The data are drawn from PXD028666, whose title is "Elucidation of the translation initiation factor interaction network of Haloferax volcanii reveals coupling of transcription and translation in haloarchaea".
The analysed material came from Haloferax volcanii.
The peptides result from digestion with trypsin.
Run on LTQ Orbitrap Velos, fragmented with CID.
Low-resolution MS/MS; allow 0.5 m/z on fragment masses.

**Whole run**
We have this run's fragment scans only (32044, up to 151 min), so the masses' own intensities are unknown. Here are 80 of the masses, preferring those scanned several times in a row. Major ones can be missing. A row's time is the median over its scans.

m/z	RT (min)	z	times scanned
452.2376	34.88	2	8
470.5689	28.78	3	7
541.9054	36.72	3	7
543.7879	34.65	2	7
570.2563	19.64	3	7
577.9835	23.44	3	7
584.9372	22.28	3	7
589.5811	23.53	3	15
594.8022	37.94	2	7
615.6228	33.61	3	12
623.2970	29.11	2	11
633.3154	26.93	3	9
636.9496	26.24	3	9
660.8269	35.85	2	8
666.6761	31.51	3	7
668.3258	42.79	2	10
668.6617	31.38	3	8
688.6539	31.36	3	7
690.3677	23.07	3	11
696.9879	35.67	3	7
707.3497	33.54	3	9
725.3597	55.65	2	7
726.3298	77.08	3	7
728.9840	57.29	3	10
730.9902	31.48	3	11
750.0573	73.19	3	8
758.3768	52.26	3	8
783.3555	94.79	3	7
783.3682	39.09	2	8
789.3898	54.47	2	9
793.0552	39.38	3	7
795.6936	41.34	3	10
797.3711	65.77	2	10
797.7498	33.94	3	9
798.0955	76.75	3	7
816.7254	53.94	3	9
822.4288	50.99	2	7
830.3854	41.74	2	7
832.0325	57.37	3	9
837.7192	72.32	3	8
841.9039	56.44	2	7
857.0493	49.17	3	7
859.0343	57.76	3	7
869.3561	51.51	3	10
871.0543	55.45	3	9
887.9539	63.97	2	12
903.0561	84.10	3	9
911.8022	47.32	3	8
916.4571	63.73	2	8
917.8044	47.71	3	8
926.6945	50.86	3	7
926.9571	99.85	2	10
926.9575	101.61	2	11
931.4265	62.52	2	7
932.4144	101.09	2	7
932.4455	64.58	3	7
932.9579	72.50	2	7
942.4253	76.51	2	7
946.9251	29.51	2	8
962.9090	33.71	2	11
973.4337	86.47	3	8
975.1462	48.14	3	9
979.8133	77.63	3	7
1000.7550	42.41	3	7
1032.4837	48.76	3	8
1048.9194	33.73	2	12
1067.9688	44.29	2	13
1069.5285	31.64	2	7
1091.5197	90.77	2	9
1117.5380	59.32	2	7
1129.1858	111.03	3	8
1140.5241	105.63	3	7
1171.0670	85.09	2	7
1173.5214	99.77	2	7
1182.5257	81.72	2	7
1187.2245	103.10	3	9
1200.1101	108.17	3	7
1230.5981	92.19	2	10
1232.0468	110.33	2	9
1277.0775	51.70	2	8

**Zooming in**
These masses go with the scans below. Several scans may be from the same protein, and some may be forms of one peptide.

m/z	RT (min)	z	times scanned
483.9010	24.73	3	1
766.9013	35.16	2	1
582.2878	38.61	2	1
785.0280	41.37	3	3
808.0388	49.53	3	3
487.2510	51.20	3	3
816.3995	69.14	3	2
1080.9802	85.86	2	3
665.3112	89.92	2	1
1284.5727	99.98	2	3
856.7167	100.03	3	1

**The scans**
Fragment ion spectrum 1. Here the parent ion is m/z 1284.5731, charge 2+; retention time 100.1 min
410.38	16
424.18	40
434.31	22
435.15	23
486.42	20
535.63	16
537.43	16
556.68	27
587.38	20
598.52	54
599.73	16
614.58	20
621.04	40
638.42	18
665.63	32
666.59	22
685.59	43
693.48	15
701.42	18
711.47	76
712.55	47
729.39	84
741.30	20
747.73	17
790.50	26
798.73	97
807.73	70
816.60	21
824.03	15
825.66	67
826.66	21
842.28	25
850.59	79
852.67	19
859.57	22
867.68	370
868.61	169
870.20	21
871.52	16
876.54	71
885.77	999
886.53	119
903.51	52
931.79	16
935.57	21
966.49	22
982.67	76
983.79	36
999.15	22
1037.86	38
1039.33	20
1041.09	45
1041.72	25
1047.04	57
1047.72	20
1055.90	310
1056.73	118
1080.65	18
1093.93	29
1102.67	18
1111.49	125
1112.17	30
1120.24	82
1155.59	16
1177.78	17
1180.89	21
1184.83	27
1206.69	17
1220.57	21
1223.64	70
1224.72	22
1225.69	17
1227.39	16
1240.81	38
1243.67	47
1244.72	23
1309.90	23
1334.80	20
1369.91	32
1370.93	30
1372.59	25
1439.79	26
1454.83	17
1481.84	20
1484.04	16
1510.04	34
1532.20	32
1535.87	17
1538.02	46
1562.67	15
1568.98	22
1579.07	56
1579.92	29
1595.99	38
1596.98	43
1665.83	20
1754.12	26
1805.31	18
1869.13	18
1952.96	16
Ranked matches:
#1 (ac)-SAEEPQDSSPEEEEDLRYFIR | 0.99
Peak labels: 598.52 is y4+, 685.59 is y10++, 798.73 is y12++, 850.59 is y6-NH3+, 867.68 is y6+, 868.61 is y6+ isotope, 885.77 is y14++, 886.53 is b8+, 982.67 is y7+, 983.79 is y7+ isotope, 1055.90 is y17++, 1120.24 is y18++, 1184.83 is y19++, 1240.81 is y9+, 1369.91 is y10+, 1370.93 is y10+ isotope, 1439.79 is b13-H2O+, 1595.99 is y12+, 1596.98 is y12+ isotope, 1952.96 is b17-H2O+

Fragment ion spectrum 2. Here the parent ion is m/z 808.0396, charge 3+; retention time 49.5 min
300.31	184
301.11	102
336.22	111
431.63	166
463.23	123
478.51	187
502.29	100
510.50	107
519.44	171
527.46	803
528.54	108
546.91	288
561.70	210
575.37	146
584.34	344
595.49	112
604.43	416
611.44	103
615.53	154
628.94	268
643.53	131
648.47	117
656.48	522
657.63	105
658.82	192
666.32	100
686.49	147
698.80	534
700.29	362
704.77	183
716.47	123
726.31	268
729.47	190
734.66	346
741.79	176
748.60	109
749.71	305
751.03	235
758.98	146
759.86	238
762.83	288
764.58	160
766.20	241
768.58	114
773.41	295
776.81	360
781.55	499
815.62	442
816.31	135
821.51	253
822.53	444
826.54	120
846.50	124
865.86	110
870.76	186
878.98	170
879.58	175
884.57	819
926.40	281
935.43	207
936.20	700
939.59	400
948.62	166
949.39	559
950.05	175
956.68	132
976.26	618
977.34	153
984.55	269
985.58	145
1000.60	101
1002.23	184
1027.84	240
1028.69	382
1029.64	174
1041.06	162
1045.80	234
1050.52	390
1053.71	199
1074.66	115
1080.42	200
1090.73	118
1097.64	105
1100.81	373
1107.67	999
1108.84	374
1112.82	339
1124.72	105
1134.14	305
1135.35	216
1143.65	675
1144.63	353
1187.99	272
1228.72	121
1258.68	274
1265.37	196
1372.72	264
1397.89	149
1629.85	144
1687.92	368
Ranked matches:
#1 HADEAAADRDDLDAYHEPLAAR | 0.99
Peak labels: 300.31 is y3-NH3+, 510.50 is y5-NH3+, 527.46 is y5+, 528.54 is y5+ isotope, 575.37 is b11-H2O++, 584.34 is b11++, 595.49 is b6+, 648.47 is b7-H2O+, 656.48 is y6+, 657.63 is y6+ isotope, 666.32 is b7+, 781.55 is b8+, 815.62 is b15++, 821.51 is y14++, 878.98 is y15++, 939.59 is b17-H2O++ or y8-NH3+, 948.62 is b17++, 950.05 is y17++, 956.68 is y8+, 1053.71 is b19++, 1107.67 is y20++, 1124.72 is b21++ or y10-H2O+, 1629.85 is b15+

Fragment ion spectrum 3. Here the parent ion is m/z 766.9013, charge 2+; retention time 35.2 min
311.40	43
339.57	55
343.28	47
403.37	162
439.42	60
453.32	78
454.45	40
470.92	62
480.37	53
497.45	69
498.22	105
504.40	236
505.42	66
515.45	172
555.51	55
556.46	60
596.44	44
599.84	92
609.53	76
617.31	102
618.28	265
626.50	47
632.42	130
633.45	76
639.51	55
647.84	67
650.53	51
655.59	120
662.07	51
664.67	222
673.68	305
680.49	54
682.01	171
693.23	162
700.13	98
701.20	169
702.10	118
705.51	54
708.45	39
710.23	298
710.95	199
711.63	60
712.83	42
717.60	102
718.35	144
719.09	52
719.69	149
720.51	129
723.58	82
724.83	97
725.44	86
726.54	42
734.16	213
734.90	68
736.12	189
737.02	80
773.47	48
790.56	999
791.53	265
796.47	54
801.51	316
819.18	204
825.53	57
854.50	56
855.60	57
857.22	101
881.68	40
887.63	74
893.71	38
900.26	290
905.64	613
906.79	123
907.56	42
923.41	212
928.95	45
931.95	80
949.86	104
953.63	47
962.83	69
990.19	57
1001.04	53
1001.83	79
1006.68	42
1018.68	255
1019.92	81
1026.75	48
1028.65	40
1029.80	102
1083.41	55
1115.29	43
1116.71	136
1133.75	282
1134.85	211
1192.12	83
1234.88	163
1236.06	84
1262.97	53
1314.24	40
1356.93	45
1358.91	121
Ranked matches:
#1 IGQTDLDGTKTVER | 0.99
Peak labels: 403.37 is y3+, 497.45 is b5-H2O+, 504.40 is y4+, 505.42 is y4+ isotope, 515.45 is b5+, 632.42 is y5+, 682.01 is y12++, 725.44 is b7-H2O+, 773.47 is y7-NH3+, 790.56 is y7+, 791.53 is y7+ isotope, 887.63 is y8-H2O+, 905.64 is y8+, 906.79 is y8+ isotope, 1018.68 is y9+, 1029.80 is b10+, 1116.71 is y10-NH3+, 1133.75 is y10+, 1134.85 is y10+ isotope, 1234.88 is y11+, 1236.06 is y11+ isotope, 1358.91 is b13+

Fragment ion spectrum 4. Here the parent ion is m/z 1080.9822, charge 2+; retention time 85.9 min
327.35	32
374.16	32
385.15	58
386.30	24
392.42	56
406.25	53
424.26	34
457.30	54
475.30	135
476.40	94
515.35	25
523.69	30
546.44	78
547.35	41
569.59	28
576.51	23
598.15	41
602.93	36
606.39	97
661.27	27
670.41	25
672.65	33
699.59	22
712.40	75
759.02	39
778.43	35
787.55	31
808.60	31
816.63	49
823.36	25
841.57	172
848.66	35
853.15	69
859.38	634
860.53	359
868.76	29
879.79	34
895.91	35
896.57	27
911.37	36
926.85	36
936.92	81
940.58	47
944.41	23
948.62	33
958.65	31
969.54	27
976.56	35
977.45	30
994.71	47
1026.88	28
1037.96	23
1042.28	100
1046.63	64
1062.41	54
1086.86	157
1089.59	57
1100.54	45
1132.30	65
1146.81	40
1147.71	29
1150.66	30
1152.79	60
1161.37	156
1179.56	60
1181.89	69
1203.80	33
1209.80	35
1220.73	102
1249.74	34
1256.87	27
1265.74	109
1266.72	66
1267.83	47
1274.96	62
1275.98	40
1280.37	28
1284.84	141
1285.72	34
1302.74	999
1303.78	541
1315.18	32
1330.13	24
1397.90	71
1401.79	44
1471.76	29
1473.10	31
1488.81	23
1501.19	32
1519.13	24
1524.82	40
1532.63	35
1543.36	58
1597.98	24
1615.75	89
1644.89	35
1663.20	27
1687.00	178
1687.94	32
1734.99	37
Ranked matches:
#1 AKLFDDDGNLGGVPTDAPDDE | 0.90
Peak labels: 457.30 is y4-H2O+, 475.30 is y4+, 546.44 is y5+, 661.27 is y6+, 787.55 is b7-H2O+, 841.57 is y8-H2O+, 859.38 is y8+, 860.53 is y8+ isotope, 940.58 is y9-H2O+, 948.62 is a9+, 976.56 is b9+, 1089.59 is b10+, 1146.81 is b11+, 1147.71 is b11+ isotope, 1203.80 is b12+, 1284.84 is b13-H2O+, 1302.74 is b13+, 1303.78 is b13+ isotope, 1471.76 is y15+, 1597.98 is b16-H2O+, 1615.75 is b16+, 1687.00 is b17+, 1687.94 is b17+ isotope

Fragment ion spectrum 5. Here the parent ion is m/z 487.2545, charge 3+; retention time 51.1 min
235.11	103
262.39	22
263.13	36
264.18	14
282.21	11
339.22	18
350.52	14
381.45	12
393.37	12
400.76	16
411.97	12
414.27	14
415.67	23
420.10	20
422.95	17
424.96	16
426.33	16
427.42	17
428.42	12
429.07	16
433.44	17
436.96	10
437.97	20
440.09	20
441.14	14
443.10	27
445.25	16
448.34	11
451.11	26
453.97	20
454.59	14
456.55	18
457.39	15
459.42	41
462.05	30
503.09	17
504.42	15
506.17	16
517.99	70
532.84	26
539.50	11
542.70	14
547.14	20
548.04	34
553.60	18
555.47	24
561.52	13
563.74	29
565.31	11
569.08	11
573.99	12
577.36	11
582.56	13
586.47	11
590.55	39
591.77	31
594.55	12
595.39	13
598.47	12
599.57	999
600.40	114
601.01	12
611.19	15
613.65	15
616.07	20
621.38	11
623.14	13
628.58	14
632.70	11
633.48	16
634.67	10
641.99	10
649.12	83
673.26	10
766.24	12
Ranked matches:
#1 YVYSVSKELESR | 0.98
Peak labels: 235.11 is a2+, 263.13 is b2+, 517.99 is y9++, 599.57 is y10++, 649.12 is y11++

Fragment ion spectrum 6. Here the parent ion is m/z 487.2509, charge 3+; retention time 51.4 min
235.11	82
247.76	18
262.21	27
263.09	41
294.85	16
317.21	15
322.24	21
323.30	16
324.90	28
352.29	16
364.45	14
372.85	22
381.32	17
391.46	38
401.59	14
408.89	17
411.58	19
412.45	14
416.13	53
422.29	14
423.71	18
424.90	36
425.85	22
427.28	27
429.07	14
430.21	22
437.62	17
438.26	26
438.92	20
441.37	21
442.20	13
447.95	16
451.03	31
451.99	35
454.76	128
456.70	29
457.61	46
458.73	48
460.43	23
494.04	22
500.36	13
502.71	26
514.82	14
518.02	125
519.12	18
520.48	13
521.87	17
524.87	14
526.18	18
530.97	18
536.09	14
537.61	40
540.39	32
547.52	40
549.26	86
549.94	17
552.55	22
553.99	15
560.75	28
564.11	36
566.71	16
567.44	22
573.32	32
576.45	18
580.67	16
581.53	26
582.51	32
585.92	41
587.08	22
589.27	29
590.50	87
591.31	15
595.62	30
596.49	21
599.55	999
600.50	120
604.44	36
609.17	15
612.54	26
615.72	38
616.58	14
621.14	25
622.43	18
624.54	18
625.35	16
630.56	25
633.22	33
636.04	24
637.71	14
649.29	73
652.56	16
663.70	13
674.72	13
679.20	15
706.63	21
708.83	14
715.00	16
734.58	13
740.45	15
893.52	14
Same precursor as scan 5 and at about the same time. Recurring here: that scan's b2+, y9++ and y10++.
Ranked matches:
#1 YVYSVSKELESR | 0.95
Peak labels: 235.11 is a2+, 262.21 is y2+, 263.09 is b2+, 518.02 is y9++, 590.50 is y10-H2O++, 599.55 is y10++, 633.22 is y5+

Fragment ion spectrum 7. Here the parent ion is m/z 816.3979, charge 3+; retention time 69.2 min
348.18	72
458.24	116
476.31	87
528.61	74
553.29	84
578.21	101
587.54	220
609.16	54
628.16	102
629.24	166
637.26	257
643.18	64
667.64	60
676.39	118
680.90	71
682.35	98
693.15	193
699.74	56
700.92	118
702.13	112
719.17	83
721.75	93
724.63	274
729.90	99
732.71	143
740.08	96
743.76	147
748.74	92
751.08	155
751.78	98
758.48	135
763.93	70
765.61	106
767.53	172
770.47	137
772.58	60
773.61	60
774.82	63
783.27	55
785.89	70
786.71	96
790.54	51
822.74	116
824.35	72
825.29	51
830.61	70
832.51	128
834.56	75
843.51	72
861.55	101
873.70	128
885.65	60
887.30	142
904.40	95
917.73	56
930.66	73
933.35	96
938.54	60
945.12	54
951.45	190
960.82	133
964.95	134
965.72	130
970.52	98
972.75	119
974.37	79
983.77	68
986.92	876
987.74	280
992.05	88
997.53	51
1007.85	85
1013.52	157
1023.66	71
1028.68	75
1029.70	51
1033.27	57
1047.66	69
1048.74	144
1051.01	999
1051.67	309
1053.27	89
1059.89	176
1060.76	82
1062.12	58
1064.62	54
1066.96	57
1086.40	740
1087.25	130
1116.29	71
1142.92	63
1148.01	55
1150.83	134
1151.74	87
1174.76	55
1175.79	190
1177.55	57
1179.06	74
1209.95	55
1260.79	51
Ranked matches:
#1 STGRTEGTIGVNVEEIKEAQAEE | 0.99
Peak labels: 476.31 is y4+, 587.54 is b12++, 637.26 is b13++, 676.39 is y6+, 772.58 is b8-H2O+, 786.71 is y7-H2O+, 790.54 is b8+, 822.74 is b16++, 885.65 is b9-H2O+, 917.73 is y8+, 951.45 is b18++, 960.82 is b10+, 986.92 is b19++, 1023.66 is y19++, 1028.68 is y9-H2O+, 1051.01 is b20++, 1059.89 is b11+, 1060.76 is b11+ isotope, 1086.40 is b21++, 1150.83 is b22++, 1175.79 is y10+

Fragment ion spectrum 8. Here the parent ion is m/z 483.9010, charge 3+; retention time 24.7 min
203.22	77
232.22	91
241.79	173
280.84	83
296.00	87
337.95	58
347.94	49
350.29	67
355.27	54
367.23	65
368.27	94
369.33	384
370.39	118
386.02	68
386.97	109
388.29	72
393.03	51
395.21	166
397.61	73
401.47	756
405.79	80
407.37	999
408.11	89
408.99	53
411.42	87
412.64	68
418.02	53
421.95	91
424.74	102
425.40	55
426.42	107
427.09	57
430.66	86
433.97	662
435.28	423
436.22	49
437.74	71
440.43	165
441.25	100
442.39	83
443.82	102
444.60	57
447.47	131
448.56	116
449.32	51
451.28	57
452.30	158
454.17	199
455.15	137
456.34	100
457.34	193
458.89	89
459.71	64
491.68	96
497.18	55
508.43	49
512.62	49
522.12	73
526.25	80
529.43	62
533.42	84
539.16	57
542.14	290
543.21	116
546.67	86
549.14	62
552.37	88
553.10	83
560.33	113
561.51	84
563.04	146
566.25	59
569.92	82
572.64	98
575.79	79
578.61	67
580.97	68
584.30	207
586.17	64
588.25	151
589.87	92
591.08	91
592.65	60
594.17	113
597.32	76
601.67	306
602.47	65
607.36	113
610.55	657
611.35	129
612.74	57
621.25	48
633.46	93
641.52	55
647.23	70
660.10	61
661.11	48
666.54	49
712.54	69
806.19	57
Ranked matches:
#1 MVHTDGPTELHGR | 0.99
Peak labels: 232.22 is y2+, 368.27 is b3+, 369.33 is y3+, 370.39 is y3+ isotope, 433.97 is y8++, 451.28 is b4-H2O+, 542.14 is y10++, 584.30 is b5+, 610.55 is y11++, 712.54 is y6+

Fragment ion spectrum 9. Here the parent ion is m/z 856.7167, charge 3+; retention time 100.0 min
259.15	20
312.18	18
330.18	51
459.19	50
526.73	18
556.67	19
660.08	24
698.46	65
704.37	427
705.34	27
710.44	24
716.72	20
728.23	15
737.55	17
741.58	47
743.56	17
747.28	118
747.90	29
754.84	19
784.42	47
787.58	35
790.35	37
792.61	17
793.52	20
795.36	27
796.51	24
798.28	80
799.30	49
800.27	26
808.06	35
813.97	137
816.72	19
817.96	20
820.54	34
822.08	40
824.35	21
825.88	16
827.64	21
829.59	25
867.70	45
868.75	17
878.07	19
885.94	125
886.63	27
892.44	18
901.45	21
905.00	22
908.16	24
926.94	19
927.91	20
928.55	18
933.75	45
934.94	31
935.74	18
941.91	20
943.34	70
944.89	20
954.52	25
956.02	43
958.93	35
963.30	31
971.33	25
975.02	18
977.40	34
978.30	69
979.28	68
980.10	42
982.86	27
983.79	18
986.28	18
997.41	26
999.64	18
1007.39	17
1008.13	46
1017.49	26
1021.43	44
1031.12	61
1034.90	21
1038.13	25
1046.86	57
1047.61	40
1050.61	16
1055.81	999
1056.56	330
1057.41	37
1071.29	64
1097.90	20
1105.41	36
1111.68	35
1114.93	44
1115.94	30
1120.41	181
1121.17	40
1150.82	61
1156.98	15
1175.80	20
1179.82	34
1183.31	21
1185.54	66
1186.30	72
Same neutral mass as scan 1, in a different charge state and at about the same time. The peaks in common include scan 1's y12++, y17++ and y18++.
Ranked matches:
#1 (ac)-SAEEPQDSSPEEEEDLRYFIR | 0.99
Peak labels: 330.18 is b3+, 459.19 is b4+, 704.37 is y17+++, 747.28 is y18+++, 798.28 is y12++, 813.97 is y20+++, 1055.81 is y17++, 1120.41 is y18++

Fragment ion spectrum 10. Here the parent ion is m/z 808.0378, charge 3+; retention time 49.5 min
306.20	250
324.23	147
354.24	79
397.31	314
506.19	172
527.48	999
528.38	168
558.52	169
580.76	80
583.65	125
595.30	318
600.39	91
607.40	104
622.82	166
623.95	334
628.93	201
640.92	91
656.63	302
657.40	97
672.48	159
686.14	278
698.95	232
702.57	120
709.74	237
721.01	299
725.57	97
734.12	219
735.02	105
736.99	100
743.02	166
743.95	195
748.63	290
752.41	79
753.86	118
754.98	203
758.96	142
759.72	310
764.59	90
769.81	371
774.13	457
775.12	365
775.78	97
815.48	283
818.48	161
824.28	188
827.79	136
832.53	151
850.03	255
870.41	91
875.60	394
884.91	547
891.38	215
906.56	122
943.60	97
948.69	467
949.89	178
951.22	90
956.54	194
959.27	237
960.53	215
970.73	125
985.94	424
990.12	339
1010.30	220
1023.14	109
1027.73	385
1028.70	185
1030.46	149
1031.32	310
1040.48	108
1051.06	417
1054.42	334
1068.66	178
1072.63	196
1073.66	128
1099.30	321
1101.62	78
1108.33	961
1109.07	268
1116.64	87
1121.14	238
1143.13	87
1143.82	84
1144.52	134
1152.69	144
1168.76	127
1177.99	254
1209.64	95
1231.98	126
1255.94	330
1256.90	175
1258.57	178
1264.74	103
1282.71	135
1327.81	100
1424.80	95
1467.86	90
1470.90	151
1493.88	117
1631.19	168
The same precursor as scan 2 and at about the same time. Shared peaks include scan 2's b6+, b15++, b17++, y5+, y6+ and y8+.
Ranked matches:
#1 HADEAAADRDDLDAYHEPLAAR | 0.99
Peak labels: 306.20 is b3-H2O+, 324.23 is b3+, 397.31 is y7++, 527.48 is y5+, 528.38 is y5+ isotope, 595.30 is b6+, 640.92 is b12++, 656.63 is y6+, 686.14 is y12++, 734.12 is b14++, 815.48 is b15++, 948.69 is b17++, 956.54 is y8+, 985.94 is y18++, 1027.73 is y9+, 1028.70 is y9+ isotope, 1143.13 is y21++, 1255.94 is y11+, 1256.90 is y11+ isotope

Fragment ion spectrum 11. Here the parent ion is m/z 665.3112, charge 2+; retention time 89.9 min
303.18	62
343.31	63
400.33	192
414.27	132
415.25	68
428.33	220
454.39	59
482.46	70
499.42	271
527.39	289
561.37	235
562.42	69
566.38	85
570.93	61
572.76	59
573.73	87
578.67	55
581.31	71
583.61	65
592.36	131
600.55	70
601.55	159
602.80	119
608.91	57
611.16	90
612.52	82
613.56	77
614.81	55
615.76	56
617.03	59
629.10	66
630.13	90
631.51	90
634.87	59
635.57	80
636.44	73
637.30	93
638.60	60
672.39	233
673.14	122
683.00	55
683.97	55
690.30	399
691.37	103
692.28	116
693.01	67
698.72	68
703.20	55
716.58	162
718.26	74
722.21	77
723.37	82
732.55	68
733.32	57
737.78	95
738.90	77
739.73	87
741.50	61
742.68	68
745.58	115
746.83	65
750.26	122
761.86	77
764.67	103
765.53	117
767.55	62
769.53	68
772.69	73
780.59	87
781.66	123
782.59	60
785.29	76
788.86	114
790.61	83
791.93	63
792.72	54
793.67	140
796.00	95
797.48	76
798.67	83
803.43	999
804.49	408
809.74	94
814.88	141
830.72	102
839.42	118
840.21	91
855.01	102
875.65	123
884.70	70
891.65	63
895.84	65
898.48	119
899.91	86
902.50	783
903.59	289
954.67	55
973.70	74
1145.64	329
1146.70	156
Ranked matches:
#1 ALGWVLEEEHM(ox) | 0.99
Peak labels: 303.18 is y2+, 400.33 is a4+, 414.27 is y3-H2O+, 428.33 is b4+, 499.42 is a5+, 527.39 is b5+, 561.37 is y4+, 562.42 is y4+ isotope, 612.52 is a6+, 630.13 is y10++, 690.30 is y5+, 691.37 is y5+ isotope, 741.50 is a7+, 769.53 is b7+, 803.43 is y6+, 804.49 is y6+ isotope, 898.48 is b8+, 902.50 is y7+, 903.59 is y7+ isotope, 1145.64 is y9+, 1146.70 is y9+ isotope

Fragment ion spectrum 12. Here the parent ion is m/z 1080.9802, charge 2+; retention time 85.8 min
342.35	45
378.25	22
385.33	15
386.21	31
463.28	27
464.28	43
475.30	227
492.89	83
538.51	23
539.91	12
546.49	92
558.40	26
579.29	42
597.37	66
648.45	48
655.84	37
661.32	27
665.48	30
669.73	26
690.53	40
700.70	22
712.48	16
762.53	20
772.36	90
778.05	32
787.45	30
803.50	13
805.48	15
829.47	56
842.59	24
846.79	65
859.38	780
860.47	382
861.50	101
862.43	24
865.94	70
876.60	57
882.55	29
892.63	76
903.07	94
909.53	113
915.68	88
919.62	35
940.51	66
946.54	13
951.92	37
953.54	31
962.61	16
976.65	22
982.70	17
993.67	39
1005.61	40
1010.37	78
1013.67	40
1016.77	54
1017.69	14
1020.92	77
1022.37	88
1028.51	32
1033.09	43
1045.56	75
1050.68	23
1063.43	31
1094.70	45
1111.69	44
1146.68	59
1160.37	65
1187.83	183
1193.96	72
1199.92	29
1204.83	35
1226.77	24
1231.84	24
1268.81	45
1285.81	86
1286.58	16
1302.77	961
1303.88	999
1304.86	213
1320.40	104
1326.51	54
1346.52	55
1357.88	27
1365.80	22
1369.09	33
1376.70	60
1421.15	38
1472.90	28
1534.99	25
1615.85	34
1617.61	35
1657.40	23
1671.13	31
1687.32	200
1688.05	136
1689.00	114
Same precursor as scan 4 and at about the same time. The peaks in common include that scan's b9+, b11+, b13+, b16+, y4+, y5+, y6+ and y8+.
Ranked matches:
#1 AKLFDDDGNLGGVPTDAPDDE | 0.99
Peak labels: 378.25 is y3+, 475.30 is y4+, 546.49 is y5+, 558.40 is b5-NH3+, 661.32 is y6+, 690.53 is b6+, 762.53 is y7+, 787.45 is b7-H2O+, 805.48 is b7+, 859.38 is y8+, 860.47 is y8+ isotope, 940.51 is y9-H2O+, 976.65 is b9+, 1146.68 is b11+, 1285.81 is b13-NH3+, 1302.77 is b13+, 1472.90 is a15+, 1615.85 is b16+

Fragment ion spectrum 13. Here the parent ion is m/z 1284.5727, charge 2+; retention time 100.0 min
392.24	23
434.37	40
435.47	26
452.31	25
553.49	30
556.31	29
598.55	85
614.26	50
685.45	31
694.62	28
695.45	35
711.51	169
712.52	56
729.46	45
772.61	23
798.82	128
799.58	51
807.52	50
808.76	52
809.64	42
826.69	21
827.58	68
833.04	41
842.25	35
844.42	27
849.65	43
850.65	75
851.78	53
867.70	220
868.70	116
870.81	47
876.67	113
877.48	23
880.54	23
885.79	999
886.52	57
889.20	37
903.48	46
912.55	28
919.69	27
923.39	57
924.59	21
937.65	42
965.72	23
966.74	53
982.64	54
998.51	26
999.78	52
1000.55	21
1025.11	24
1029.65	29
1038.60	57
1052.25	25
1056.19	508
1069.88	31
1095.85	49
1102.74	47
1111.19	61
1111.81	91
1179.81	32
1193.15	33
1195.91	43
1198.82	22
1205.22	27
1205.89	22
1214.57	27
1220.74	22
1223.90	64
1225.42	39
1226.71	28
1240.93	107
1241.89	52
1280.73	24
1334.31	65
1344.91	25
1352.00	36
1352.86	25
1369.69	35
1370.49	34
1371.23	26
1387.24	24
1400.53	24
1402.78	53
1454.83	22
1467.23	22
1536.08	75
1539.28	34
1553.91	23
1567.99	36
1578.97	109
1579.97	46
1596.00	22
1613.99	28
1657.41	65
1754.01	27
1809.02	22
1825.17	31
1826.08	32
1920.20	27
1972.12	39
The same precursor as scan 1 and at about the same time. The peaks in common include scan 1's y4+, y6+, y7+, y9+, y10+, y12+, y12++ and y14++.
Ranked matches:
#1 (ac)-SAEEPQDSSPEEEEDLRYFIR | 0.99
Peak labels: 556.31 is b5+, 598.55 is y4+, 798.82 is y12++, 849.65 is y6-H2O+, 850.65 is y6-NH3+, 867.70 is y6+, 868.70 is y6+ isotope, 876.67 is y14-H2O++, 885.79 is y14++, 886.52 is b8+, 965.72 is y7-NH3+, 982.64 is y7+, 1111.81 is y8+, 1240.93 is y9+, 1241.89 is y9+ isotope, 1369.69 is y10+, 1578.97 is y12-NH3+, 1579.97 is y12-NH3+ isotope, 1596.00 is y12+

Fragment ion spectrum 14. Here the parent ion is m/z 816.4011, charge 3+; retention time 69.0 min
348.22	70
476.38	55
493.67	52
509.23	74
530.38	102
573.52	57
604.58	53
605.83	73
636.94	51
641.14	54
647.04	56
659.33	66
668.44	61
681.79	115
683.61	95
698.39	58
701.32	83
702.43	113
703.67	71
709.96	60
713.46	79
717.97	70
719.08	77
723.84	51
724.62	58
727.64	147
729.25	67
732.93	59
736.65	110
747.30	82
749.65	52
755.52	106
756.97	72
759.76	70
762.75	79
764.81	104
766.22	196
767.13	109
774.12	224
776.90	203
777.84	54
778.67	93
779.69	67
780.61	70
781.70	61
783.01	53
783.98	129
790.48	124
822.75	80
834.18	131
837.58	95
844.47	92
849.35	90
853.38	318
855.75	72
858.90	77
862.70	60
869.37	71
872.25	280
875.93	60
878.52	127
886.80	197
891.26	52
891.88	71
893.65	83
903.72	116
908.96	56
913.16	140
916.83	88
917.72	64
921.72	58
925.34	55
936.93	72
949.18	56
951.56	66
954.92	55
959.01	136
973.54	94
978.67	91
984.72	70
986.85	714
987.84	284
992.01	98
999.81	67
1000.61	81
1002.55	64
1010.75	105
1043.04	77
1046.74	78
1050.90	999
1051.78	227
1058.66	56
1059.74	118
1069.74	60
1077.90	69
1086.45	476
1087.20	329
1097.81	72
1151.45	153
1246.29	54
The same precursor as scan 7 and at about the same time. The peaks in common include that scan's b8+, b11+, b16++, b19++, b20++, b21++ and y4+.
Ranked matches:
#1 STGRTEGTIGVNVEEIKEAQAEE | 0.99
Peak labels: 348.22 is y3+, 476.38 is y4+, 530.38 is b11++ or y5-NH3+, 766.22 is b15++, 790.48 is b8+, 822.75 is b16++, 886.80 is b17++, 903.72 is b9+, 986.85 is b19++, 1046.74 is y9+, 1050.90 is b20++, 1059.74 is b11+, 1086.45 is b21++

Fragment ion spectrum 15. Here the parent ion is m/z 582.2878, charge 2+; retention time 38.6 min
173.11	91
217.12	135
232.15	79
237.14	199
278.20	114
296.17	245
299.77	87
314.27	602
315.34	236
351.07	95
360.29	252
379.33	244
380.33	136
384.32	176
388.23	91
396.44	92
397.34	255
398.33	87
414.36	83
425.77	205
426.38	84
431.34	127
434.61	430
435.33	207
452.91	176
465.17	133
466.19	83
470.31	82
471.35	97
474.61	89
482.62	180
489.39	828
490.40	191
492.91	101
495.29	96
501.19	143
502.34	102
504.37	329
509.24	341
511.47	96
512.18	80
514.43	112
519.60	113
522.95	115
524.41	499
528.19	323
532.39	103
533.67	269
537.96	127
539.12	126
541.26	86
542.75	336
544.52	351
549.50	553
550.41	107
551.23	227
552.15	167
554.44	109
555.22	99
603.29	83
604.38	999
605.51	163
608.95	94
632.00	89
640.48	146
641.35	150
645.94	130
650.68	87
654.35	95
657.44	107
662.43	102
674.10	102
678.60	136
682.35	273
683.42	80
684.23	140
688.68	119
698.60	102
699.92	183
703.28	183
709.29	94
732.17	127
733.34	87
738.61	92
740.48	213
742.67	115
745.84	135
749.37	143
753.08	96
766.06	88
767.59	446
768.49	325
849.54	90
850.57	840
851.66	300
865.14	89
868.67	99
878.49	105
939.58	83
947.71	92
Ranked matches:
#1 (pyro)-QLATYDEKGR | 0.99
Peak labels: 232.15 is y2+, 278.20 is b3-H2O+, 296.17 is b3+, 360.29 is y3+, 379.33 is b4-H2O+, 397.34 is b4+, 398.33 is b4+ isotope, 471.35 is y4-H2O+, 489.39 is y4+, 490.40 is y4+ isotope, 604.38 is y5+, 605.51 is y5+ isotope, 767.59 is y6+, 939.58 is y8+

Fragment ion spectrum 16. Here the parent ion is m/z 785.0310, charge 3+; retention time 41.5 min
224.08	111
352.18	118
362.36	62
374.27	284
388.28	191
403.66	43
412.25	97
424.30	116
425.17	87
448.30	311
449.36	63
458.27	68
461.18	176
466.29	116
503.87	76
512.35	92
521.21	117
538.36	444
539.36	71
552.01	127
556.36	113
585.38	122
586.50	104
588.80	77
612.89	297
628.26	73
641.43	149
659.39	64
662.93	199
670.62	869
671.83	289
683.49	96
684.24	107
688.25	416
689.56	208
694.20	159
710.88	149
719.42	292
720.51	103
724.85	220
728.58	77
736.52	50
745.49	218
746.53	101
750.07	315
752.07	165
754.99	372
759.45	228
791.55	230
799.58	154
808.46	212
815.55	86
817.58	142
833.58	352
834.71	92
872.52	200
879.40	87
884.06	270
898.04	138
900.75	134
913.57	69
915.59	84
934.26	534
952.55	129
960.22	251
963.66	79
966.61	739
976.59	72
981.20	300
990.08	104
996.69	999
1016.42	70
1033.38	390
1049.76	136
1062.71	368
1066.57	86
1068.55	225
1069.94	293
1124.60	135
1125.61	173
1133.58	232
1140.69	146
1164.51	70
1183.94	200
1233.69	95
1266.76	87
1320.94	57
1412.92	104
Ranked matches: no confident match

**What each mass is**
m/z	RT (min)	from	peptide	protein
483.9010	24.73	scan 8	MVHTDGPTELHGR	TrmB family transcriptional regulator (A0A8T5CD67)
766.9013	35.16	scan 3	IGQTDLDGTKTVER	rps13
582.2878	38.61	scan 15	(pyro)-QLATYDEKGR	Uncharacterized protein (A0A8T5C6J5)
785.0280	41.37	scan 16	unassigned	-
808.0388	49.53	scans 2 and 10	HADEAAADRDDLDAYHEPLAAR	Uncharacterized protein (A0A8T5C6J5)
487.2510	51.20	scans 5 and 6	YVYSVSKELESR	TrmB family transcriptional regulator (A0A8T5CD67)
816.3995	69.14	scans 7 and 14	STGRTEGTIGVNVEEIKEAQAEE	rps13
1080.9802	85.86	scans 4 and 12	AKLFDDDGNLGGVPTDAPDDE	Uncharacterized protein (A0A8T5C6J5)
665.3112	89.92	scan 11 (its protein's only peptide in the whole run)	ALGWVLEEEHM(ox)	Uncharacterized protein (A0A8T5C5B4) (rests on one peptide)
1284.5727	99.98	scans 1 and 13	(ac)-SAEEPQDSSPEEEEDLRYFIR	rps13
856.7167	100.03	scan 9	(ac)-SAEEPQDSSPEEEEDLRYFIR	rps13

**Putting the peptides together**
- Scans 1, 3, 7, 9, 13 and 14: 3 peptides of Small ribosomal subunit protein uS13 (rps13, A0A8T5CY04). These scans cover residues 2-36 and 145-167 of its 167 residues.
- Scans 2, 4, 10, 12 and 15: 3 peptides of Uncharacterized protein (JK351_00110, A0A8T5C6J5). These scans cover residues 152-183 and 370-390 of its 390 residues.
- Scans 5, 6 and 8: 2 peptides of TrmB family transcriptional regulator (JK351_18110, A0A8T5CD67). These scans cover residues 54-65 and 290-302 of its 356 residues.